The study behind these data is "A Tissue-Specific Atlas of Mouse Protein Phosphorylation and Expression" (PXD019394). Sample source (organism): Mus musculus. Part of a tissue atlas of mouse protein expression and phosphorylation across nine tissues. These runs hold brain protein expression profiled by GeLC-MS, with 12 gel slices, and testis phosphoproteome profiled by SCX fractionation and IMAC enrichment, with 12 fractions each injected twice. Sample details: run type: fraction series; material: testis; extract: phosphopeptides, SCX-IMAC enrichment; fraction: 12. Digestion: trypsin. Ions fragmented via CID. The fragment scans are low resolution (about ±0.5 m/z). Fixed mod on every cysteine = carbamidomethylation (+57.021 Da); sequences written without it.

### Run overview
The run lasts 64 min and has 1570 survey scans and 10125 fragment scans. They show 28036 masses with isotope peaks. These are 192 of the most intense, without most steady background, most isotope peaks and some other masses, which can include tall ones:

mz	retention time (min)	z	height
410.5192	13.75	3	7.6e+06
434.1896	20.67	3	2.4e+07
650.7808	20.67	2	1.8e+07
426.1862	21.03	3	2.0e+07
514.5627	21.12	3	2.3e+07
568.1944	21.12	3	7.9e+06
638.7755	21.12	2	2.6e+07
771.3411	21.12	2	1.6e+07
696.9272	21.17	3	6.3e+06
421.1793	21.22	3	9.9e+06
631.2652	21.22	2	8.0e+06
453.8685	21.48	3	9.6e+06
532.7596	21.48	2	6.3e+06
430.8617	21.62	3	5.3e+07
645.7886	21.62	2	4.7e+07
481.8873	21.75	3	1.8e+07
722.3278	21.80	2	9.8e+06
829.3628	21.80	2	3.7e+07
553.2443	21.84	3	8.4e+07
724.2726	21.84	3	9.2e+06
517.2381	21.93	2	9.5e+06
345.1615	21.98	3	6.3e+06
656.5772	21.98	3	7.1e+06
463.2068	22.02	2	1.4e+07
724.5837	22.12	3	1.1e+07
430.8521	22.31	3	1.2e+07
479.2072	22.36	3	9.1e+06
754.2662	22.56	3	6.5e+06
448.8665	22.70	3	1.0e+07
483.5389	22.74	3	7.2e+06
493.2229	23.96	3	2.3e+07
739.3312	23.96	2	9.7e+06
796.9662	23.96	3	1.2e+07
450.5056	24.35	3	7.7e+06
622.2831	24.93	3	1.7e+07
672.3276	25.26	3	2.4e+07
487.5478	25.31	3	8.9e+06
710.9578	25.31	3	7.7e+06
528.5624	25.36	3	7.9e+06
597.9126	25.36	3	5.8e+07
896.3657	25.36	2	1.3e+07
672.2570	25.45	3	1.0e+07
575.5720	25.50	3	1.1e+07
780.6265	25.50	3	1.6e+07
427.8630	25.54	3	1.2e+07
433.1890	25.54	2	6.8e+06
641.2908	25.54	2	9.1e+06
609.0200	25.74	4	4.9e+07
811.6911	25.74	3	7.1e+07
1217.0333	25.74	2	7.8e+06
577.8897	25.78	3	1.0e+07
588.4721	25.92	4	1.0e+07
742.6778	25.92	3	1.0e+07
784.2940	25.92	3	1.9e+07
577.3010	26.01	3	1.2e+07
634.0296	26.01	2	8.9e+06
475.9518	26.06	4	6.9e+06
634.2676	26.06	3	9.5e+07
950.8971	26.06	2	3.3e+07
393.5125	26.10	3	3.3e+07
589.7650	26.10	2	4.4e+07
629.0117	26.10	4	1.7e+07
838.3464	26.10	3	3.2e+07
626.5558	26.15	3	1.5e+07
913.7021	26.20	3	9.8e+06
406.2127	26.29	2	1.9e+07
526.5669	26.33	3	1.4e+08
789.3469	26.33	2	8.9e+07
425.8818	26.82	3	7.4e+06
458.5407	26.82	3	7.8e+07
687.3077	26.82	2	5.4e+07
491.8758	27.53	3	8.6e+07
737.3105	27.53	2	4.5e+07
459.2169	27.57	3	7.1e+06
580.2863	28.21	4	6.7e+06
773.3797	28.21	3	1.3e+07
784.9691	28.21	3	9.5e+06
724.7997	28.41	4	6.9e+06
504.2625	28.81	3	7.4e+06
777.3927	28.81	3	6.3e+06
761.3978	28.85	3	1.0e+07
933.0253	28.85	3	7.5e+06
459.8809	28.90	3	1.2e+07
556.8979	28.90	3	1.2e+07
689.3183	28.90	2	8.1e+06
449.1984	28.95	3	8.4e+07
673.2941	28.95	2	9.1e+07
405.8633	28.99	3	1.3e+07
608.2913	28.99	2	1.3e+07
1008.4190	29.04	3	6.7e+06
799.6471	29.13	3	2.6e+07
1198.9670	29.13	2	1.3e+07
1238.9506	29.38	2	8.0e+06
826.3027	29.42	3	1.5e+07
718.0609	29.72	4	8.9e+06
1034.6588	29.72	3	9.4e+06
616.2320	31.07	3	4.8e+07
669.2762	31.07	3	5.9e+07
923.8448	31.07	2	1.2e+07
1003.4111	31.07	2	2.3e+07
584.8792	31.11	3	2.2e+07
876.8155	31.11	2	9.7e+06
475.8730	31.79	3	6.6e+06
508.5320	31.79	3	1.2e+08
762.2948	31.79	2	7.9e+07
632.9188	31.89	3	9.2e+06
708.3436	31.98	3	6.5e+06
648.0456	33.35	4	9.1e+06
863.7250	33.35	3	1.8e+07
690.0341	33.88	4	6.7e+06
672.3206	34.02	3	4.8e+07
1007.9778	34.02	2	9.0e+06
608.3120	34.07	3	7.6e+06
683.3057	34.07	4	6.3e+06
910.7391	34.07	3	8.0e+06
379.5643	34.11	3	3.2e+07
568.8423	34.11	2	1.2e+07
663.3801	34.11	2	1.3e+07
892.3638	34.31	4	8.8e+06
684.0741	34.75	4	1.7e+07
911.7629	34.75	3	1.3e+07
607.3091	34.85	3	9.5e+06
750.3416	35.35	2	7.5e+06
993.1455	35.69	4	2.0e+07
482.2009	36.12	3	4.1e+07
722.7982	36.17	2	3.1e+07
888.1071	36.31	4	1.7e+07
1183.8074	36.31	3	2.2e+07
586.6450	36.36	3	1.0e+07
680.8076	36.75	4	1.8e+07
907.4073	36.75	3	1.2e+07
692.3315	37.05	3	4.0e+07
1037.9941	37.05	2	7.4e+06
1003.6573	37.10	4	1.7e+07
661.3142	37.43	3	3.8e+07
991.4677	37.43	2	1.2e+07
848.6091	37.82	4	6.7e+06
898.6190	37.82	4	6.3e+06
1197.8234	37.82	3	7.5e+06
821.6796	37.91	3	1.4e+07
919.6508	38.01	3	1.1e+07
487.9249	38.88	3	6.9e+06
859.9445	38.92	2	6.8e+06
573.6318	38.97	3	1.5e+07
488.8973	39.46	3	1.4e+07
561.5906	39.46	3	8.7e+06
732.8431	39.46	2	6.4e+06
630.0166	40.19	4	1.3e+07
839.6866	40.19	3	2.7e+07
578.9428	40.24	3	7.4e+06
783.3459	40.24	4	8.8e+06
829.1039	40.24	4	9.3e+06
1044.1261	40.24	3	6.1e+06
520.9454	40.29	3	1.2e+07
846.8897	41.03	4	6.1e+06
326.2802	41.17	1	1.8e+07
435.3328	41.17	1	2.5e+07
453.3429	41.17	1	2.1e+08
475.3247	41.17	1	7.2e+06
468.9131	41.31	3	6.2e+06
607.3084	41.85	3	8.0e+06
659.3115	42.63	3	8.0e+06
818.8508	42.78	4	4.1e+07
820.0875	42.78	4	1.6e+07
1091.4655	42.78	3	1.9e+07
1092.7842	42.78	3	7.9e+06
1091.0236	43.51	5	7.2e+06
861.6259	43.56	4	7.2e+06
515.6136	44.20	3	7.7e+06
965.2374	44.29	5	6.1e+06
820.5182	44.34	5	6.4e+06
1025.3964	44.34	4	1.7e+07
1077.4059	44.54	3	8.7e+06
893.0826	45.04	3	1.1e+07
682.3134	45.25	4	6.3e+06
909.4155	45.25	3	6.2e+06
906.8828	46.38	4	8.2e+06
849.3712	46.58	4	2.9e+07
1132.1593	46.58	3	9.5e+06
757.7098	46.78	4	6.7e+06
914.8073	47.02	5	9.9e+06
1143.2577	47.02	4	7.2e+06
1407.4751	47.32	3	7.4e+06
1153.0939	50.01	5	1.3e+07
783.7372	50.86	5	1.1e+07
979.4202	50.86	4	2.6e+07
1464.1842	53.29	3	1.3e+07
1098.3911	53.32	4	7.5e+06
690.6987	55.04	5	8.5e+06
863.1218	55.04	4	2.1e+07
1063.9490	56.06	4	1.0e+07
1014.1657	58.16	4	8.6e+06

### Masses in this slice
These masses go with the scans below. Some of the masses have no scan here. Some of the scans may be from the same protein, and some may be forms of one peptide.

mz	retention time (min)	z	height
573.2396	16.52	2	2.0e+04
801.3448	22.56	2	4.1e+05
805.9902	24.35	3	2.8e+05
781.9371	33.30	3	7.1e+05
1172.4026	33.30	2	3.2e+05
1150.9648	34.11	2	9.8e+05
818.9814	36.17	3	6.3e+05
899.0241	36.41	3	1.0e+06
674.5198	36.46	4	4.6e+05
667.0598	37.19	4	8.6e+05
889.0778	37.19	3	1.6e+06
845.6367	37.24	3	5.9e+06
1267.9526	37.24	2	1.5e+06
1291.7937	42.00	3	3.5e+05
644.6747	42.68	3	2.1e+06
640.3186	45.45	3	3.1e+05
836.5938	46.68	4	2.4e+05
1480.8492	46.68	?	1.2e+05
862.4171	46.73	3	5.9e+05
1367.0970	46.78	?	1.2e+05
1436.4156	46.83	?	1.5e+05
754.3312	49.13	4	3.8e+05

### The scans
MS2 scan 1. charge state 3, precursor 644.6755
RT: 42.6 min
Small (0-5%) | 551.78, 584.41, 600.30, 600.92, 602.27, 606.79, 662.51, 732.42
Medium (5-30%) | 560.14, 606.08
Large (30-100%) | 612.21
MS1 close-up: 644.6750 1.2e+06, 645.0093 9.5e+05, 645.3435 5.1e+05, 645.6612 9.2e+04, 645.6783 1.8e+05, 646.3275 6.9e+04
Explained peaks:
y14^3: 560.14
prec-H3PO4^3: 612.21
Best hit: SS[+79.9663]PQERPPLKPFVLTR
ID confidence: 0.70
Other contenders: S[+79.9663]SPQERPPLKPFVLTR [0.20]
Localization is not certain.
Source protein: Immunoglobulin-binding protein 1b (Igbp1b, Q9QZ29)

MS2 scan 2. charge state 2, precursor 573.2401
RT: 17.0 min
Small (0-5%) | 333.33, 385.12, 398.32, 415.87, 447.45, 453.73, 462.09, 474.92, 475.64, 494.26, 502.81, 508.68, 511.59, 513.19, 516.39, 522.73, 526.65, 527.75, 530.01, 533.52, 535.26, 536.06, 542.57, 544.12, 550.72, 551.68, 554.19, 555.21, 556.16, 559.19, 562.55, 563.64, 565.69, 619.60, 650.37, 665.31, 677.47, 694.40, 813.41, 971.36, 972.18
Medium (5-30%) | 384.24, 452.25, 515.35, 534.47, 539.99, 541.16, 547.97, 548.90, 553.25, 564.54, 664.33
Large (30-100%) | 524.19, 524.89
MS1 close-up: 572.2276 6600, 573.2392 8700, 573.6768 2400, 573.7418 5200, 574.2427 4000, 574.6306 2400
Explained peaks:
y3: 452.25
y5: 664.33
b6: 694.40
y6-H2O: 813.41
b4-H3PO4: 384.24
prec-H3PO4^2: 524.19
prec-H2O^2: 564.54
b4-H3PO4+i: 385.12
y5+i: 665.31
Best hit: RSAS[+79.9663]PDYNR
ID confidence: 0.35
Other contenders: none
Source protein: E3 ubiquitin-protein ligase TRIP12 (Trip12, G5E870), if the peptide is right

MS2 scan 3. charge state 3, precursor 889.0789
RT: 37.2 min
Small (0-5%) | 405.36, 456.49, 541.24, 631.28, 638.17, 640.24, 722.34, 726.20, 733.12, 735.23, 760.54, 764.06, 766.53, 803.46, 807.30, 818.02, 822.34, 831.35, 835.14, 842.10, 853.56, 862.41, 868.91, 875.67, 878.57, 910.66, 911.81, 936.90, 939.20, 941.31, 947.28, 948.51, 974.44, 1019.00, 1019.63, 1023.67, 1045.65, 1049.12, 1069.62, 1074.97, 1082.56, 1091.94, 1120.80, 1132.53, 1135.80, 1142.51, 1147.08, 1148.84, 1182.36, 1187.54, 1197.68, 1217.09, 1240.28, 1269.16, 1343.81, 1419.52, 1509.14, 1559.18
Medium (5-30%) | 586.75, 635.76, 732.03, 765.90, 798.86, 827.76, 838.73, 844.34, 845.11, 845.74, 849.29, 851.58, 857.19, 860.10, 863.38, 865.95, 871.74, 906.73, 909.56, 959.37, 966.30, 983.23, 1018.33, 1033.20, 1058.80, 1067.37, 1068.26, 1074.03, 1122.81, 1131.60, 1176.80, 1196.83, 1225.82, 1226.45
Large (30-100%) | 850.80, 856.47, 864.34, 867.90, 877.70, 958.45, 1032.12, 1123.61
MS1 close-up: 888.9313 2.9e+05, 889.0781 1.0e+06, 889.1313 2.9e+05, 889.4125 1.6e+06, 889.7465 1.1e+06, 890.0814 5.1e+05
Explained peaks:
y14^2: 850.80
y16^2: 958.45
y17^2: 1032.12
y18^2: 1067.37
y19^2: 1131.60
y21^2: 1225.82
y15-H3PO4^2: 865.95
y16-H3PO4^2: 909.56
y17-H3PO4^2: 983.23
y19-H3PO4^2: 1082.56
y19-H2O^2: 1122.81
y21-H3PO4^2: 1176.80
b19-H3PO4^2: 1049.12
prec-H3PO4^3: 856.47
Best hit: TNGMQAFSQGLNEQQQHQS[+79.9663]PVKK
ID confidence: 0.99
Other contenders: none
Source protein: Predicted gene 11837 (Gm11837, A0A9L6KDP1)

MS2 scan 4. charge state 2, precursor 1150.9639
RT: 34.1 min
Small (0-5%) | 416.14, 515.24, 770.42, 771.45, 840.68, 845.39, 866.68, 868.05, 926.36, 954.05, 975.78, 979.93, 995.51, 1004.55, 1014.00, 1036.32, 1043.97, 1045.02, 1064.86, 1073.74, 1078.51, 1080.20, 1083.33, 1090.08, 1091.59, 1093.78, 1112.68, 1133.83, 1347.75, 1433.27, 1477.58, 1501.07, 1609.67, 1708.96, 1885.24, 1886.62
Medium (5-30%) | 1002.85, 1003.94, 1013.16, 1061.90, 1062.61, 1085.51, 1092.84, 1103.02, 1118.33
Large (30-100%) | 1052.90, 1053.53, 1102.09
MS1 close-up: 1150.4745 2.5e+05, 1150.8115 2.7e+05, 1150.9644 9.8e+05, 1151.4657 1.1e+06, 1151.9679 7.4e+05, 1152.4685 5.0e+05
Explained peaks: no ion series assigned
Best hit: no reliable match

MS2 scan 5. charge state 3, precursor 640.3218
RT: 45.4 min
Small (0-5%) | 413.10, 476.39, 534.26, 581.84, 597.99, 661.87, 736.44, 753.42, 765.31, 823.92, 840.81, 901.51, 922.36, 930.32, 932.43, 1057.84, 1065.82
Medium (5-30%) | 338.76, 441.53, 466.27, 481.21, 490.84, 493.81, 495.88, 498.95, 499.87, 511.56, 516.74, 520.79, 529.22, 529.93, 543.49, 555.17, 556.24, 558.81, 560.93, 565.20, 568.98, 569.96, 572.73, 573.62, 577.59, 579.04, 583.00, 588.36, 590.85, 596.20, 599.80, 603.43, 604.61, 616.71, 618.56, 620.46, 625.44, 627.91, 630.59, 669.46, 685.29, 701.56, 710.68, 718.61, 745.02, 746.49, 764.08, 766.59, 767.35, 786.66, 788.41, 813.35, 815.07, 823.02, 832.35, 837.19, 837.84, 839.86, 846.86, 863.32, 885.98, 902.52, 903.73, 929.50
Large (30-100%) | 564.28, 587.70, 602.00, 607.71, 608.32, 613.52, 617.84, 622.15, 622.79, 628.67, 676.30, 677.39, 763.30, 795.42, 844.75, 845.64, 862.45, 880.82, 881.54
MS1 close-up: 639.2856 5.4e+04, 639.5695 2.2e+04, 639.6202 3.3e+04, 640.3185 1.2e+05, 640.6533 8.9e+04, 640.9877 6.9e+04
Explained peaks:
y4: 466.27
y6: 676.30
y6^2: 338.76
y7: 763.30
y8: 862.45
y9^2: 495.88
y11^2: 617.84
y13^2: 745.02
y15^2: 837.84
y16^2: 880.82
y16^3: 587.70
y17^3: 616.71
b7: 685.29
b9: 929.50
b12^2: 622.79
b16^2: 844.75
y15-H3PO4^2: 788.41
b11-H3PO4^2: 529.93
b16-H3PO4^2: 795.42
b11^2 or y5: 579.04
prec-H3PO4^3: 607.71
y6+i: 677.39
y8+i: 863.32
b9+i: 930.32
Best hit: ASSGKSS[+79.9663]PFKVSPLSFGR
ID confidence: 0.50
Other contenders: ASSGKS[+79.9663]SPFKVSPLSFGR [0.40]; ASS[+79.9663]GKSSPFKVSPLSFGR [0.05]
Localization is not certain.
Source protein: Caveolae-associated protein 2 (Cavin2, Q63918)

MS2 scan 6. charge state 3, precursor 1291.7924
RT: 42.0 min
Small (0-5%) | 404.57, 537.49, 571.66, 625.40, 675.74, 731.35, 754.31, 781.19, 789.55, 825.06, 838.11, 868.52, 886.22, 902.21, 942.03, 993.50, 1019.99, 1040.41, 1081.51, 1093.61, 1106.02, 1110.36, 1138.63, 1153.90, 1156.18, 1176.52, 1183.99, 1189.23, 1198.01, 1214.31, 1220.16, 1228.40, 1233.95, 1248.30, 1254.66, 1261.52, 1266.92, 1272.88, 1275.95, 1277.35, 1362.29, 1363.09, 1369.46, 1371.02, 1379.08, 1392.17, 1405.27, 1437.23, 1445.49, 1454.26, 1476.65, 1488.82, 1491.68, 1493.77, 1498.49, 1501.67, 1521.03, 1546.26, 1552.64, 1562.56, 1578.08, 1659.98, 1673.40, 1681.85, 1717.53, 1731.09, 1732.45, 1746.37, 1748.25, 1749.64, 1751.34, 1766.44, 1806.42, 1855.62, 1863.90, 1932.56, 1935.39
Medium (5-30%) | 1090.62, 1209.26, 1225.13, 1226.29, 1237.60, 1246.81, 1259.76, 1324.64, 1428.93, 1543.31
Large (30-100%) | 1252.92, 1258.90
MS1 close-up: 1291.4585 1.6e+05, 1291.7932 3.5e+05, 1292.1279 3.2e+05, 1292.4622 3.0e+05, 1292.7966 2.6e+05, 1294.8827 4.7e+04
Explained peaks:
y11: 1225.13
y30^3: 1153.90
b12: 1362.29
b22^2: 1266.92
b31^2: 1766.44
y22-H2O^2: 1246.81
b15-NH3: 1732.45
b23-H3PO4^2: 1275.95
b26-H3PO4^2: 1405.27
b27-H3PO4^2: 1488.82
b28-H3PO4^2: 1552.64
b31-H3PO4^2: 1717.53
prec-H3PO4^3: 1258.90
b12+i: 1363.09
Best hit: GNLKDFINDDDDEEEGEEDEGS[+79.9663]DSGDS[+79.9663]EDDVGHK as its M+1 isotope
ID confidence: 0.55
Other contenders: GNLKDFINDDDDEEEGEEDEGS[+79.9663]DS[+79.9663]GDSEDDVGHK as its M+1 isotope [0.20]; GNLKDFIN[+0.9840]DDDDEEEGEEDEGS[+79.9663]DSGDS[+79.9663]EDDVGHK [0.10]; GNLKDFINDDDDEEEGEEDEGSDS[+79.9663]GDS[+79.9663]EDDVGHK as its M+1 isotope [0.05]
Source protein: Transcription elongation factor SPT6 (Supt6h, Q62383)

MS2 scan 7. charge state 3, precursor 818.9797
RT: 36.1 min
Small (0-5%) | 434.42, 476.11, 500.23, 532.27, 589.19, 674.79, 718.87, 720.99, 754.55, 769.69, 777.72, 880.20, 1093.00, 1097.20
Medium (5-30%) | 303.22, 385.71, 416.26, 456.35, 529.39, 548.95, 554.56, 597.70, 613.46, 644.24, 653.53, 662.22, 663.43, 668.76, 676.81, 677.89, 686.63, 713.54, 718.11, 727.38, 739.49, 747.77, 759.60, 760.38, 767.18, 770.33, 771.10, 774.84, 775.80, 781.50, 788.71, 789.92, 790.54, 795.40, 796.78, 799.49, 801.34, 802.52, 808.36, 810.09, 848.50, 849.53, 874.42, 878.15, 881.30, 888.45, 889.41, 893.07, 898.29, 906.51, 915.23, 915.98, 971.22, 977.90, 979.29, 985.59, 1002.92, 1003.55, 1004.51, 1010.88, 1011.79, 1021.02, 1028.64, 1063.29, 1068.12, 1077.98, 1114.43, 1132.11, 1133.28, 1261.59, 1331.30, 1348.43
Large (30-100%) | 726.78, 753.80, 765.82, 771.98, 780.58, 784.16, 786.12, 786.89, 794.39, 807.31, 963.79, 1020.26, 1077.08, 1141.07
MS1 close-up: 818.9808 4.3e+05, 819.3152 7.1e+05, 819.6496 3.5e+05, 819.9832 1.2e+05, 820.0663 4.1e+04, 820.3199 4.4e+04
Explained peaks:
y2: 303.22
y3: 416.26
y4: 529.39
y5: 644.24
y6: 759.60
y7: 888.45
y8: 1003.55
y10: 1261.59
y12^2: 739.49
y13^2: 796.78
b8^2: 554.56
b9^2: 597.70
b10^2: 662.22
b11^2: 726.78
b12^2: 784.16
b14^2: 906.51
b15^2: 963.79
b16^2: 1020.26
b17^2: 1077.08
b18^2: 1141.07
y8-H2O: 985.59
b9-H3PO4^2: 548.95
b10-H3PO4^2: 613.46
b15-H3PO4^2: 915.23
b17-H2O^2: 1068.12
b18-H2O^2: 1132.11
prec-H3PO4^3: 786.12
y8+i: 1004.51
Best hit: RRTS[+79.9663]S[+79.9663]DDESEEDEDDLLQR
ID confidence: 0.35
Other contenders: RRT[+79.9663]S[+79.9663]SDDESEEDEDDLLQR [0.20]; RRT[+79.9663]SS[+79.9663]DDESEEDEDDLLQR [0.15]; RRTSS[+79.9663]DDES[+79.9663]EEDEDDLLQR [0.10]
Localization is not certain.
Source protein: U3 small nucleolar RNA-associated protein 18 homolog (Utp18, Q5SSI6)

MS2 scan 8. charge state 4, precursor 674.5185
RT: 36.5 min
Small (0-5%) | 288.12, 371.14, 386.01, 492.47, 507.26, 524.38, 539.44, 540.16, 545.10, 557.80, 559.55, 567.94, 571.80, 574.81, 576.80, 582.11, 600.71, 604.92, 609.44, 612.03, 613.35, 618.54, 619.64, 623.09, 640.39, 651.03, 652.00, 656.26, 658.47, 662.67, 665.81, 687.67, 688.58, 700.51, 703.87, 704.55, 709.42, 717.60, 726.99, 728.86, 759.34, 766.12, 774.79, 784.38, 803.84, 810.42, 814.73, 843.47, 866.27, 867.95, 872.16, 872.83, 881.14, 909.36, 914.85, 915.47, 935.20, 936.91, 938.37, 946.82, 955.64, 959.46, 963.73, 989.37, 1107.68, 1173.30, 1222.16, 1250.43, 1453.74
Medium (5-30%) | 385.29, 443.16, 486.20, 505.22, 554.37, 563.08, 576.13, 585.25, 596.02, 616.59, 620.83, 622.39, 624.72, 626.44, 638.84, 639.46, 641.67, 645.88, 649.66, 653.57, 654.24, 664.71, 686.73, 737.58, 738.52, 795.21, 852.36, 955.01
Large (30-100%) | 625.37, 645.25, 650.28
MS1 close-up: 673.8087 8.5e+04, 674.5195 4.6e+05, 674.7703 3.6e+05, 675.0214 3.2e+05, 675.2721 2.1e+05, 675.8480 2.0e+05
Explained peaks:
y5^2: 385.29
y10^2: 686.73
y11^2: 737.58
y12^2: 795.21
y13^2: 852.36
b5: 639.46
b9^2: 554.37
b12^2: 726.99
y15-H2O^3: 624.72
b9-H3PO4^2: 505.22
b11-H3PO4^2: 613.35
b16-H3PO4^2: 914.85
b17-H3PO4^3: 664.71
y9^2 or b5-NH3: 622.39
prec-H3PO4^4: 650.28
Best hit: [-17.0265]-QKFHDS[+79.9663]EGDDTEETEDYRQFR
ID confidence: 0.99
Other contenders: none
Source protein: Bcl-2-associated transcription factor 1 (Bclaf1, Q8K019)

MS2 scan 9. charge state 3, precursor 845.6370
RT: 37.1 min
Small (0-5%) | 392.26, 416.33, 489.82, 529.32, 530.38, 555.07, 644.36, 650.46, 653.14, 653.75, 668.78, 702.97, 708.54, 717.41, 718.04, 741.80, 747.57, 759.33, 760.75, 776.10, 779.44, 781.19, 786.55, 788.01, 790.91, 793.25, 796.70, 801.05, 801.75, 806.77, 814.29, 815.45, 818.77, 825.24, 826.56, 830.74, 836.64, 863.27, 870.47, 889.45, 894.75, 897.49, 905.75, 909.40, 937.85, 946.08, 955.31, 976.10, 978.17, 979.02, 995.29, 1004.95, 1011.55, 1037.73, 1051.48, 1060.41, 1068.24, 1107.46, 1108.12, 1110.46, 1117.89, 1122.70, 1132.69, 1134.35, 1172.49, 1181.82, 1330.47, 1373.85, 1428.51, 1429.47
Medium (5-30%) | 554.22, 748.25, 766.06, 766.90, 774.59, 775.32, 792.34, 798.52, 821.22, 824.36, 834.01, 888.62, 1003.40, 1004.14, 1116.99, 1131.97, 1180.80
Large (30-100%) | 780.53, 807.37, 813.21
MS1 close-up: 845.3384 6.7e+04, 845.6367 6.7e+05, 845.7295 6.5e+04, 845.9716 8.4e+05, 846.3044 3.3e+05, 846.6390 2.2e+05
Explained peaks:
y3: 416.33
y4: 529.32
y5: 644.36
y6: 759.33
y8: 1003.40
y12^2: 779.44
b5: 748.25
b7^2: 489.82
b8^2: 554.22
b11^2: 766.90
b12^2: 824.36
b16^2: 1060.41
b17^2: 1116.99
y11-H3PO4: 1330.47
b10-H3PO4^2: 653.14
b12-H3PO4^2: 775.32
b14-H3PO4^2: 897.49
b16-H3PO4^2: 1011.55
b18-H3PO4^2: 1131.97
b13^2 or y7: 888.62
prec-H3PO4^3: 813.21
y4+i: 530.38
Best hit: RRTS[+79.9663]S[+79.9663]DDES[+79.9663]EEDEDDLLQR
ID confidence: 0.45
Other contenders: RRT[+79.9663]S[+79.9663]SDDES[+79.9663]EEDEDDLLQR [0.35]; RRT[+79.9663]SS[+79.9663]DDES[+79.9663]EEDEDDLLQR [0.20]
Localization is not certain.
Source protein: U3 small nucleolar RNA-associated protein 18 homolog (Utp18, Q5SSI6)

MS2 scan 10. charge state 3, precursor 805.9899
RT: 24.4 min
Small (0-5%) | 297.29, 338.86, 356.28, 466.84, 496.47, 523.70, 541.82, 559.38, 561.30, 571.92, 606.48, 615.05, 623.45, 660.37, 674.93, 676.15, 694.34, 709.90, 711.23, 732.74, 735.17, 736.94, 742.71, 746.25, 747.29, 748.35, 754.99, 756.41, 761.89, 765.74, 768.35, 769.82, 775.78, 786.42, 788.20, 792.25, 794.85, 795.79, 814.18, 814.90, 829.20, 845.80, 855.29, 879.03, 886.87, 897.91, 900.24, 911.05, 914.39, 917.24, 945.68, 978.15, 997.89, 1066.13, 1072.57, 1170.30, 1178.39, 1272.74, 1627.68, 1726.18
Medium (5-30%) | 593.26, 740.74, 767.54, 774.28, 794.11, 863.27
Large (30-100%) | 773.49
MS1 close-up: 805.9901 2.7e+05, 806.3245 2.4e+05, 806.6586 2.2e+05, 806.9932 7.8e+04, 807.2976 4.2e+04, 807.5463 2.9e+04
Explained peaks:
y5: 593.26
y5^2: 297.29
y13^2: 709.90
b6: 660.37
b12: 1170.30
b16^2: 786.42
y7-H3PO4: 747.29
b9-NH3: 814.18
b18-H3PO4^2: 863.27
prec-H3PO4^3: 773.49
Best hit: RESSTVGGGS[+79.9663]GDEANSAT[+79.9663]PPSHR
ID confidence: 0.45
Other contenders: RESSTVGGGS[+79.9663]GDEANS[+79.9663]ATPPSHR [0.20]; RESS[+79.9663]TVGGGSGDEANSAT[+79.9663]PPSHR [0.10]; RES[+79.9663]STVGGGSGDEANSAT[+79.9663]PPSHR [0.10]
Localization is not certain.
Source protein: Zinc finger and BTB domain-containing protein 22 (Zbtb22, Q9Z0G7)

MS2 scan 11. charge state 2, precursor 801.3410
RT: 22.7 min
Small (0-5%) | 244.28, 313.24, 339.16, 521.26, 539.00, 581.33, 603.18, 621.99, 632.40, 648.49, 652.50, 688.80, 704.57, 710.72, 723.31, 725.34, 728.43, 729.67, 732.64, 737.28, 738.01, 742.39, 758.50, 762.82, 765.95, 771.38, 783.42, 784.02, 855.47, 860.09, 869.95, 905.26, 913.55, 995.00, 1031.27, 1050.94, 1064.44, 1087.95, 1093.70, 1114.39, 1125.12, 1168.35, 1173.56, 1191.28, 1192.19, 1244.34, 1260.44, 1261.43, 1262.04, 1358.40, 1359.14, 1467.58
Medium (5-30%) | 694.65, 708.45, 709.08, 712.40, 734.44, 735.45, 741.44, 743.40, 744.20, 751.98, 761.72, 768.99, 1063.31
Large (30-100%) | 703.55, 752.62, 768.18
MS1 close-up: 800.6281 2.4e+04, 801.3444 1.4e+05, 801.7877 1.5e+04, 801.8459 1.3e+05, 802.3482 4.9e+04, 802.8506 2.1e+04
Explained peaks:
y12^2: 723.31
b9: 1063.31
y4-H2O: 521.26
y6-H3PO4: 712.40
b6-H3PO4: 581.33
b7-H3PO4: 694.65
prec-H3PO4^2: 752.62
b9+i: 1064.44
Best hit: RSS[+79.9663]PGNLRDQS[+79.9663]PK
ID confidence: 0.60
Other contenders: RS[+79.9663]SPGNLRDQS[+79.9663]PK [0.35]
Localization is not certain.
Source protein: Phostensin (Ppp1r18, Q8BQ30)

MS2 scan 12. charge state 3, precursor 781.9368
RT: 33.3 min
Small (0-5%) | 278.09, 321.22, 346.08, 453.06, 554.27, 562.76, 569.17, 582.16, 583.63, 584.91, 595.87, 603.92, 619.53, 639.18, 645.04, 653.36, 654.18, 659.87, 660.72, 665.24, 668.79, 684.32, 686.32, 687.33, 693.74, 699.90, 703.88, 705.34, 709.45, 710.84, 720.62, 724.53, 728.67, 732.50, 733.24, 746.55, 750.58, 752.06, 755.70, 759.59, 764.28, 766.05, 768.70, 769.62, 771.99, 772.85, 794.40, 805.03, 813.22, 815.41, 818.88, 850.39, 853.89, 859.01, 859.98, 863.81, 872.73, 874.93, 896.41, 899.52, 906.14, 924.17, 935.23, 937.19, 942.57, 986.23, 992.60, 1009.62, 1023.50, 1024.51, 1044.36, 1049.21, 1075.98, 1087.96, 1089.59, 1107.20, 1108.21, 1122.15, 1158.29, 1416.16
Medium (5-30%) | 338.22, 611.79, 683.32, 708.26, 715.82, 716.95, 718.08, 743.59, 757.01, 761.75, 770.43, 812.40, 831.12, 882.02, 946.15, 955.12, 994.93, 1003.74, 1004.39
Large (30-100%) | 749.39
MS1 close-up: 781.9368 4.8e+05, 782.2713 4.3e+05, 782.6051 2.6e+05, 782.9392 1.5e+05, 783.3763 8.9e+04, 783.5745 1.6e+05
Explained peaks:
y2: 338.22
y5: 683.32
y6: 812.40
b5: 639.18
b7: 935.23
b9^2: 554.27
b10^2: 611.79
b14^2: 882.02
b15^2: 946.15
y2-NH3: 321.22
b6-H3PO4: 708.26
b16-H3PO4^2: 955.12
b16-H2O^2: 994.93
b16^2 or y16-H3PO4^2: 1003.74
prec-H3PO4^3: 749.39
y5+i: 684.32
b6-H3PO4+i: 709.45
y6+i: 813.22
Best hit: [-17.0265]-QKFHDS[+79.9663]EGDDT[+79.9663]EETEDYR
ID confidence: 0.98
Other contenders: none
Source protein: Bcl-2-associated transcription factor 1 (Bclaf1, Q8K019)

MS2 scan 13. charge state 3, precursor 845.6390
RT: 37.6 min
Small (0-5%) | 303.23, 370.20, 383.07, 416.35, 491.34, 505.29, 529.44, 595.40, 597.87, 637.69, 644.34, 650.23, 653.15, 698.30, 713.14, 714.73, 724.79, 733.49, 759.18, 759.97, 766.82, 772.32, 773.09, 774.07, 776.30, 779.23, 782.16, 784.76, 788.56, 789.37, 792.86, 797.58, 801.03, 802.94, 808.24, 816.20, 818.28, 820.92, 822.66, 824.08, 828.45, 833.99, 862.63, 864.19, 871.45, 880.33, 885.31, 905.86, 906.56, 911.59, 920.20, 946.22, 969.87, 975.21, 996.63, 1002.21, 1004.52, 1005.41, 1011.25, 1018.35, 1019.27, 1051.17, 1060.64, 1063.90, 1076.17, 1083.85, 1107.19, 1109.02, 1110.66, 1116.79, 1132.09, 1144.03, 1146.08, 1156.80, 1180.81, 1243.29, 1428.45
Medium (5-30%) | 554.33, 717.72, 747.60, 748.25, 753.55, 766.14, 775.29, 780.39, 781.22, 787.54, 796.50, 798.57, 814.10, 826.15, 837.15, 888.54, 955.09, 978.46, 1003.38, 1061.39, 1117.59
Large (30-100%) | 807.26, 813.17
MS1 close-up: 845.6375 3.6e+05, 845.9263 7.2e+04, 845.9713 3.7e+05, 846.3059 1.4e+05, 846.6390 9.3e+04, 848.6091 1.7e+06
Explained peaks:
y3: 416.35
y4: 529.44
y5: 644.34
y7: 888.54
y8: 1003.38
y13^2: 837.15
y16^2: 1061.39
b5: 748.25
b11^2: 766.82
b14^2: 946.22
b5-H3PO4: 650.23
b8-H3PO4^2: 505.29
b10-H3PO4^2: 653.15
b11-H3PO4^2: 717.72
b12-H3PO4^2: 775.29
b15-H3PO4^2: 955.09
b16-H3PO4^2: 1011.25
b18-H3PO4^2: 1132.09
prec-H3PO4^3: 813.17
y8+i: 1004.52
Best hit: RRTS[+79.9663]S[+79.9663]DDES[+79.9663]EEDEDDLLQR
ID confidence: 0.55
Other contenders: RRT[+79.9663]SS[+79.9663]DDES[+79.9663]EEDEDDLLQR [0.20]; RRT[+79.9663]S[+79.9663]SDDES[+79.9663]EEDEDDLLQR [0.15]
Localization is not certain.
Source protein: U3 small nucleolar RNA-associated protein 18 homolog (Utp18, Q5SSI6)

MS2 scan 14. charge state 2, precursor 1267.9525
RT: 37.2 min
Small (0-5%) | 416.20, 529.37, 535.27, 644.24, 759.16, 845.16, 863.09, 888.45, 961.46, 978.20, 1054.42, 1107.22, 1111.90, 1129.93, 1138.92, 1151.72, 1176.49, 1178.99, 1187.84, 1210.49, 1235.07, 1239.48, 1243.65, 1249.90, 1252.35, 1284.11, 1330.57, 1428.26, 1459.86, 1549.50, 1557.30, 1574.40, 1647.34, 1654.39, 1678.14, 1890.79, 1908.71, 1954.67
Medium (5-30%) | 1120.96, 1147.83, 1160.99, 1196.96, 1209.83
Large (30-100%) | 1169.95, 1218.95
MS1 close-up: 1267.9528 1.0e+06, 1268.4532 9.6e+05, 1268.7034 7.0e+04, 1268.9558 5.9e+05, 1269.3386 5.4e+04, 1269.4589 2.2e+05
Explained peaks:
y5: 644.24
y7: 888.45
y11: 1428.26
y17^2: 1111.90
b8: 1107.22
b12: 1647.34
y11-H3PO4: 1330.57
b12-H3PO4: 1549.50
prec-H3PO4^2: 1218.95
Best hit: RRTS[+79.9663]S[+79.9663]DDES[+79.9663]EEDEDDLLQR
ID confidence: 0.60
Other contenders: RRT[+79.9663]SS[+79.9663]DDES[+79.9663]EEDEDDLLQR [0.25]; RRT[+79.9663]S[+79.9663]SDDES[+79.9663]EEDEDDLLQR [0.10]
Localization is not certain.
Source protein: U3 small nucleolar RNA-associated protein 18 homolog (Utp18, Q5SSI6)

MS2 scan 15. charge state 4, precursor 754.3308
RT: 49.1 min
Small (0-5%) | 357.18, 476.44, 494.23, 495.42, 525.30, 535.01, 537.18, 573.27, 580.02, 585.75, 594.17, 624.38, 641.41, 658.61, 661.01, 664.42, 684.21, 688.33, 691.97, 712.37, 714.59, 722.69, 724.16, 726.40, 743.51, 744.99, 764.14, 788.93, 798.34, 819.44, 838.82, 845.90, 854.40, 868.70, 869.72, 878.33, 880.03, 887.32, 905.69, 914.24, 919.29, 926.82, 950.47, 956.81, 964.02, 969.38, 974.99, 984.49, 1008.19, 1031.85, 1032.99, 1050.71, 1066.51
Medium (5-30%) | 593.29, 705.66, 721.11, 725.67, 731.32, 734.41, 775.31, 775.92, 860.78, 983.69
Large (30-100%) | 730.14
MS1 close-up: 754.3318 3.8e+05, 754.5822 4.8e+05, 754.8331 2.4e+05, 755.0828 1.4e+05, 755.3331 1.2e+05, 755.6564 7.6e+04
Explained peaks:
y5: 688.33
y6: 819.44
y7: 950.47
y8^2: 525.30
y20^3: 775.31
b16^2: 926.82
b17^2: 983.69
b5-H3PO4: 593.29
prec-H3PO4^4: 730.14
b5-H3PO4+i: 594.17
Best hit: S[+79.9663]RSLS[+79.9663]PGRTSGTFDNEIVMMNHVYR
ID confidence: 0.30
Other contenders: SRS[+79.9663]LS[+79.9663]PGRTSGTFDNEIVMMNHVYR [0.20]; S[+79.9663]RS[+79.9663]LSPGRTSGTFDNEIVMMNHVYR [0.05]
Localization is not certain.
Source protein: Microtubule-associated serine/threonine-protein kinase 3 (Mast3, Q3U214), if the peptide is right

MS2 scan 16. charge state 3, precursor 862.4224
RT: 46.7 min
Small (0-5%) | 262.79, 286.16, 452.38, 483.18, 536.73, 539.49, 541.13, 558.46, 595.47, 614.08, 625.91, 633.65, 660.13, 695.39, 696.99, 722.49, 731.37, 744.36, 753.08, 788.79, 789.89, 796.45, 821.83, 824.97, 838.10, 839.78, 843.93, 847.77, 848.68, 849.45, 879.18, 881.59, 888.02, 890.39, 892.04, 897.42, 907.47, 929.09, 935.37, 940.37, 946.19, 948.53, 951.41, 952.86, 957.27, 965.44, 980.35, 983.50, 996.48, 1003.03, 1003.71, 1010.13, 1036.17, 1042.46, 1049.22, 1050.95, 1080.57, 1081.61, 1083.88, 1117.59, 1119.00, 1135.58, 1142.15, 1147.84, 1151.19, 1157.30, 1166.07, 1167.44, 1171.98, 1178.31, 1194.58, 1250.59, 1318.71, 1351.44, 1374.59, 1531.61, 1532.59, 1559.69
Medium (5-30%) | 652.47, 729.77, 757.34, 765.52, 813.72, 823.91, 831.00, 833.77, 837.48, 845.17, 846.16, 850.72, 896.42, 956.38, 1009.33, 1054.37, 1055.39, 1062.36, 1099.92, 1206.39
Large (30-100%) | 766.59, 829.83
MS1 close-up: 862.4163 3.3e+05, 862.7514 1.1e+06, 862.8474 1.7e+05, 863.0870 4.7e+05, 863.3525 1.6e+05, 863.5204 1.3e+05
Explained peaks:
y6: 652.47
y8: 896.42
y9: 1009.33
y10: 1080.57
y12: 1250.59
y12^2: 625.91
y15^2: 766.59
b9: 1054.37
b15^2: 788.79
b21^2: 1099.92
y19-H3PO4^2: 965.44
b9-H3PO4: 956.38
b21-H3PO4^2: 1050.95
b23-H3PO4^2: 1157.30
prec-H3PO4^3: 829.83
y8+i: 897.42
b9-H3PO4+i: 957.27
y9+i: 1010.13
b9+i: 1055.39
y10+i: 1081.61
Best hit: RQESGS[+79.9663]SLEPPSGLALEDGAHVLR
ID confidence: 0.45
Other contenders: RQES[+79.9663]GSSLEPPSGLALEDGAHVLR [0.25]; RQESGSS[+79.9663]LEPPSGLALEDGAHVLR [0.20]
Localization is not certain.
Source protein: Trafficking protein particle complex subunit 10 (Trappc10, Q3TLI0)

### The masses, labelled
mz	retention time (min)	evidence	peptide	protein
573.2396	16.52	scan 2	RSAS[+79.9663]PDYNR (only a guess)	Trip12, if the peptide is right
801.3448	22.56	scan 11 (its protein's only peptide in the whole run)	RSS[+79.9663]PGNLRDQS[+79.9663]PK (site uncertain)	Ppp1r18 (rests on one peptide)
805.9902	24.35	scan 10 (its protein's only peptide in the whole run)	RESSTVGGGS[+79.9663]GDEANSAT[+79.9663]PPSHR (site uncertain)	Zbtb22 (rests on one peptide)
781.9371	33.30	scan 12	[-17.0265]-QKFHDS[+79.9663]EGDDT[+79.9663]EETEDYR	Bclaf1
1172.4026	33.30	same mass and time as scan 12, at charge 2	[-17.0265]-QKFHDS[+79.9663]EGDDT[+79.9663]EETEDYR	Bclaf1
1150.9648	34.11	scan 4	no label	-
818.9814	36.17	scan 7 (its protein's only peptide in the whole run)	RRTS[+79.9663]S[+79.9663]DDESEEDEDDLLQR (site uncertain)	Utp18 (rests on one peptide)
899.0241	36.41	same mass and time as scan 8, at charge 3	[-17.0265]-QKFHDS[+79.9663]EGDDTEETEDYRQFR	Bclaf1
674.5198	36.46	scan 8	[-17.0265]-QKFHDS[+79.9663]EGDDTEETEDYRQFR	Bclaf1
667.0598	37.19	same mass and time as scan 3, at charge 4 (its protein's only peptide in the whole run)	TNGMQAFSQGLNEQQQHQS[+79.9663]PVKK	Predicted gene 11837 (A0A9L6KDP1) (rests on one peptide)
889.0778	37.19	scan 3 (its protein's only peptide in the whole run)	TNGMQAFSQGLNEQQQHQS[+79.9663]PVKK	Predicted gene 11837 (A0A9L6KDP1) (rests on one peptide)
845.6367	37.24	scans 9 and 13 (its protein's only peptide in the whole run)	RRTS[+79.9663]S[+79.9663]DDES[+79.9663]EEDEDDLLQR (site uncertain)	Utp18 (rests on one peptide)
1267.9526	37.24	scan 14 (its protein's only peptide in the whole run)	RRTS[+79.9663]S[+79.9663]DDES[+79.9663]EEDEDDLLQR (site uncertain)	Utp18 (rests on one peptide)
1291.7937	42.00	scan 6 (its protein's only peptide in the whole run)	GNLKDFINDDDDEEEGEEDEGS[+79.9663]DSGDS[+79.9663]EDDVGHK as its M+1 isotope (modification uncertain)	Supt6h (rests on one peptide)
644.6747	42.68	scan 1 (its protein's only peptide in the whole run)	SS[+79.9663]PQERPPLKPFVLTR (site uncertain)	Igbp1b (rests on one peptide)
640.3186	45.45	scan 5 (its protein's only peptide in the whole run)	ASSGKSS[+79.9663]PFKVSPLSFGR (site uncertain)	Cavin2 (rests on one peptide)
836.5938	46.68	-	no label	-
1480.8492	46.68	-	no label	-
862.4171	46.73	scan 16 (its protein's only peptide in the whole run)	RQESGS[+79.9663]SLEPPSGLALEDGAHVLR (site uncertain)	Trappc10 (rests on one peptide)
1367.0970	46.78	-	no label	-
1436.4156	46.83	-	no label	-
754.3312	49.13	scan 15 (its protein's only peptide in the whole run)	S[+79.9663]RSLS[+79.9663]PGRTSGTFDNEIVMMNHVYR (only a guess)	Mast3, if the peptide is right (rests on one peptide)

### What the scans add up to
- Scans 8 and 12: 2 peptides of Bcl-2-associated transcription factor 1 (Bclaf1, Q8K019). These scans cover residues 390-410 of its 919 residues.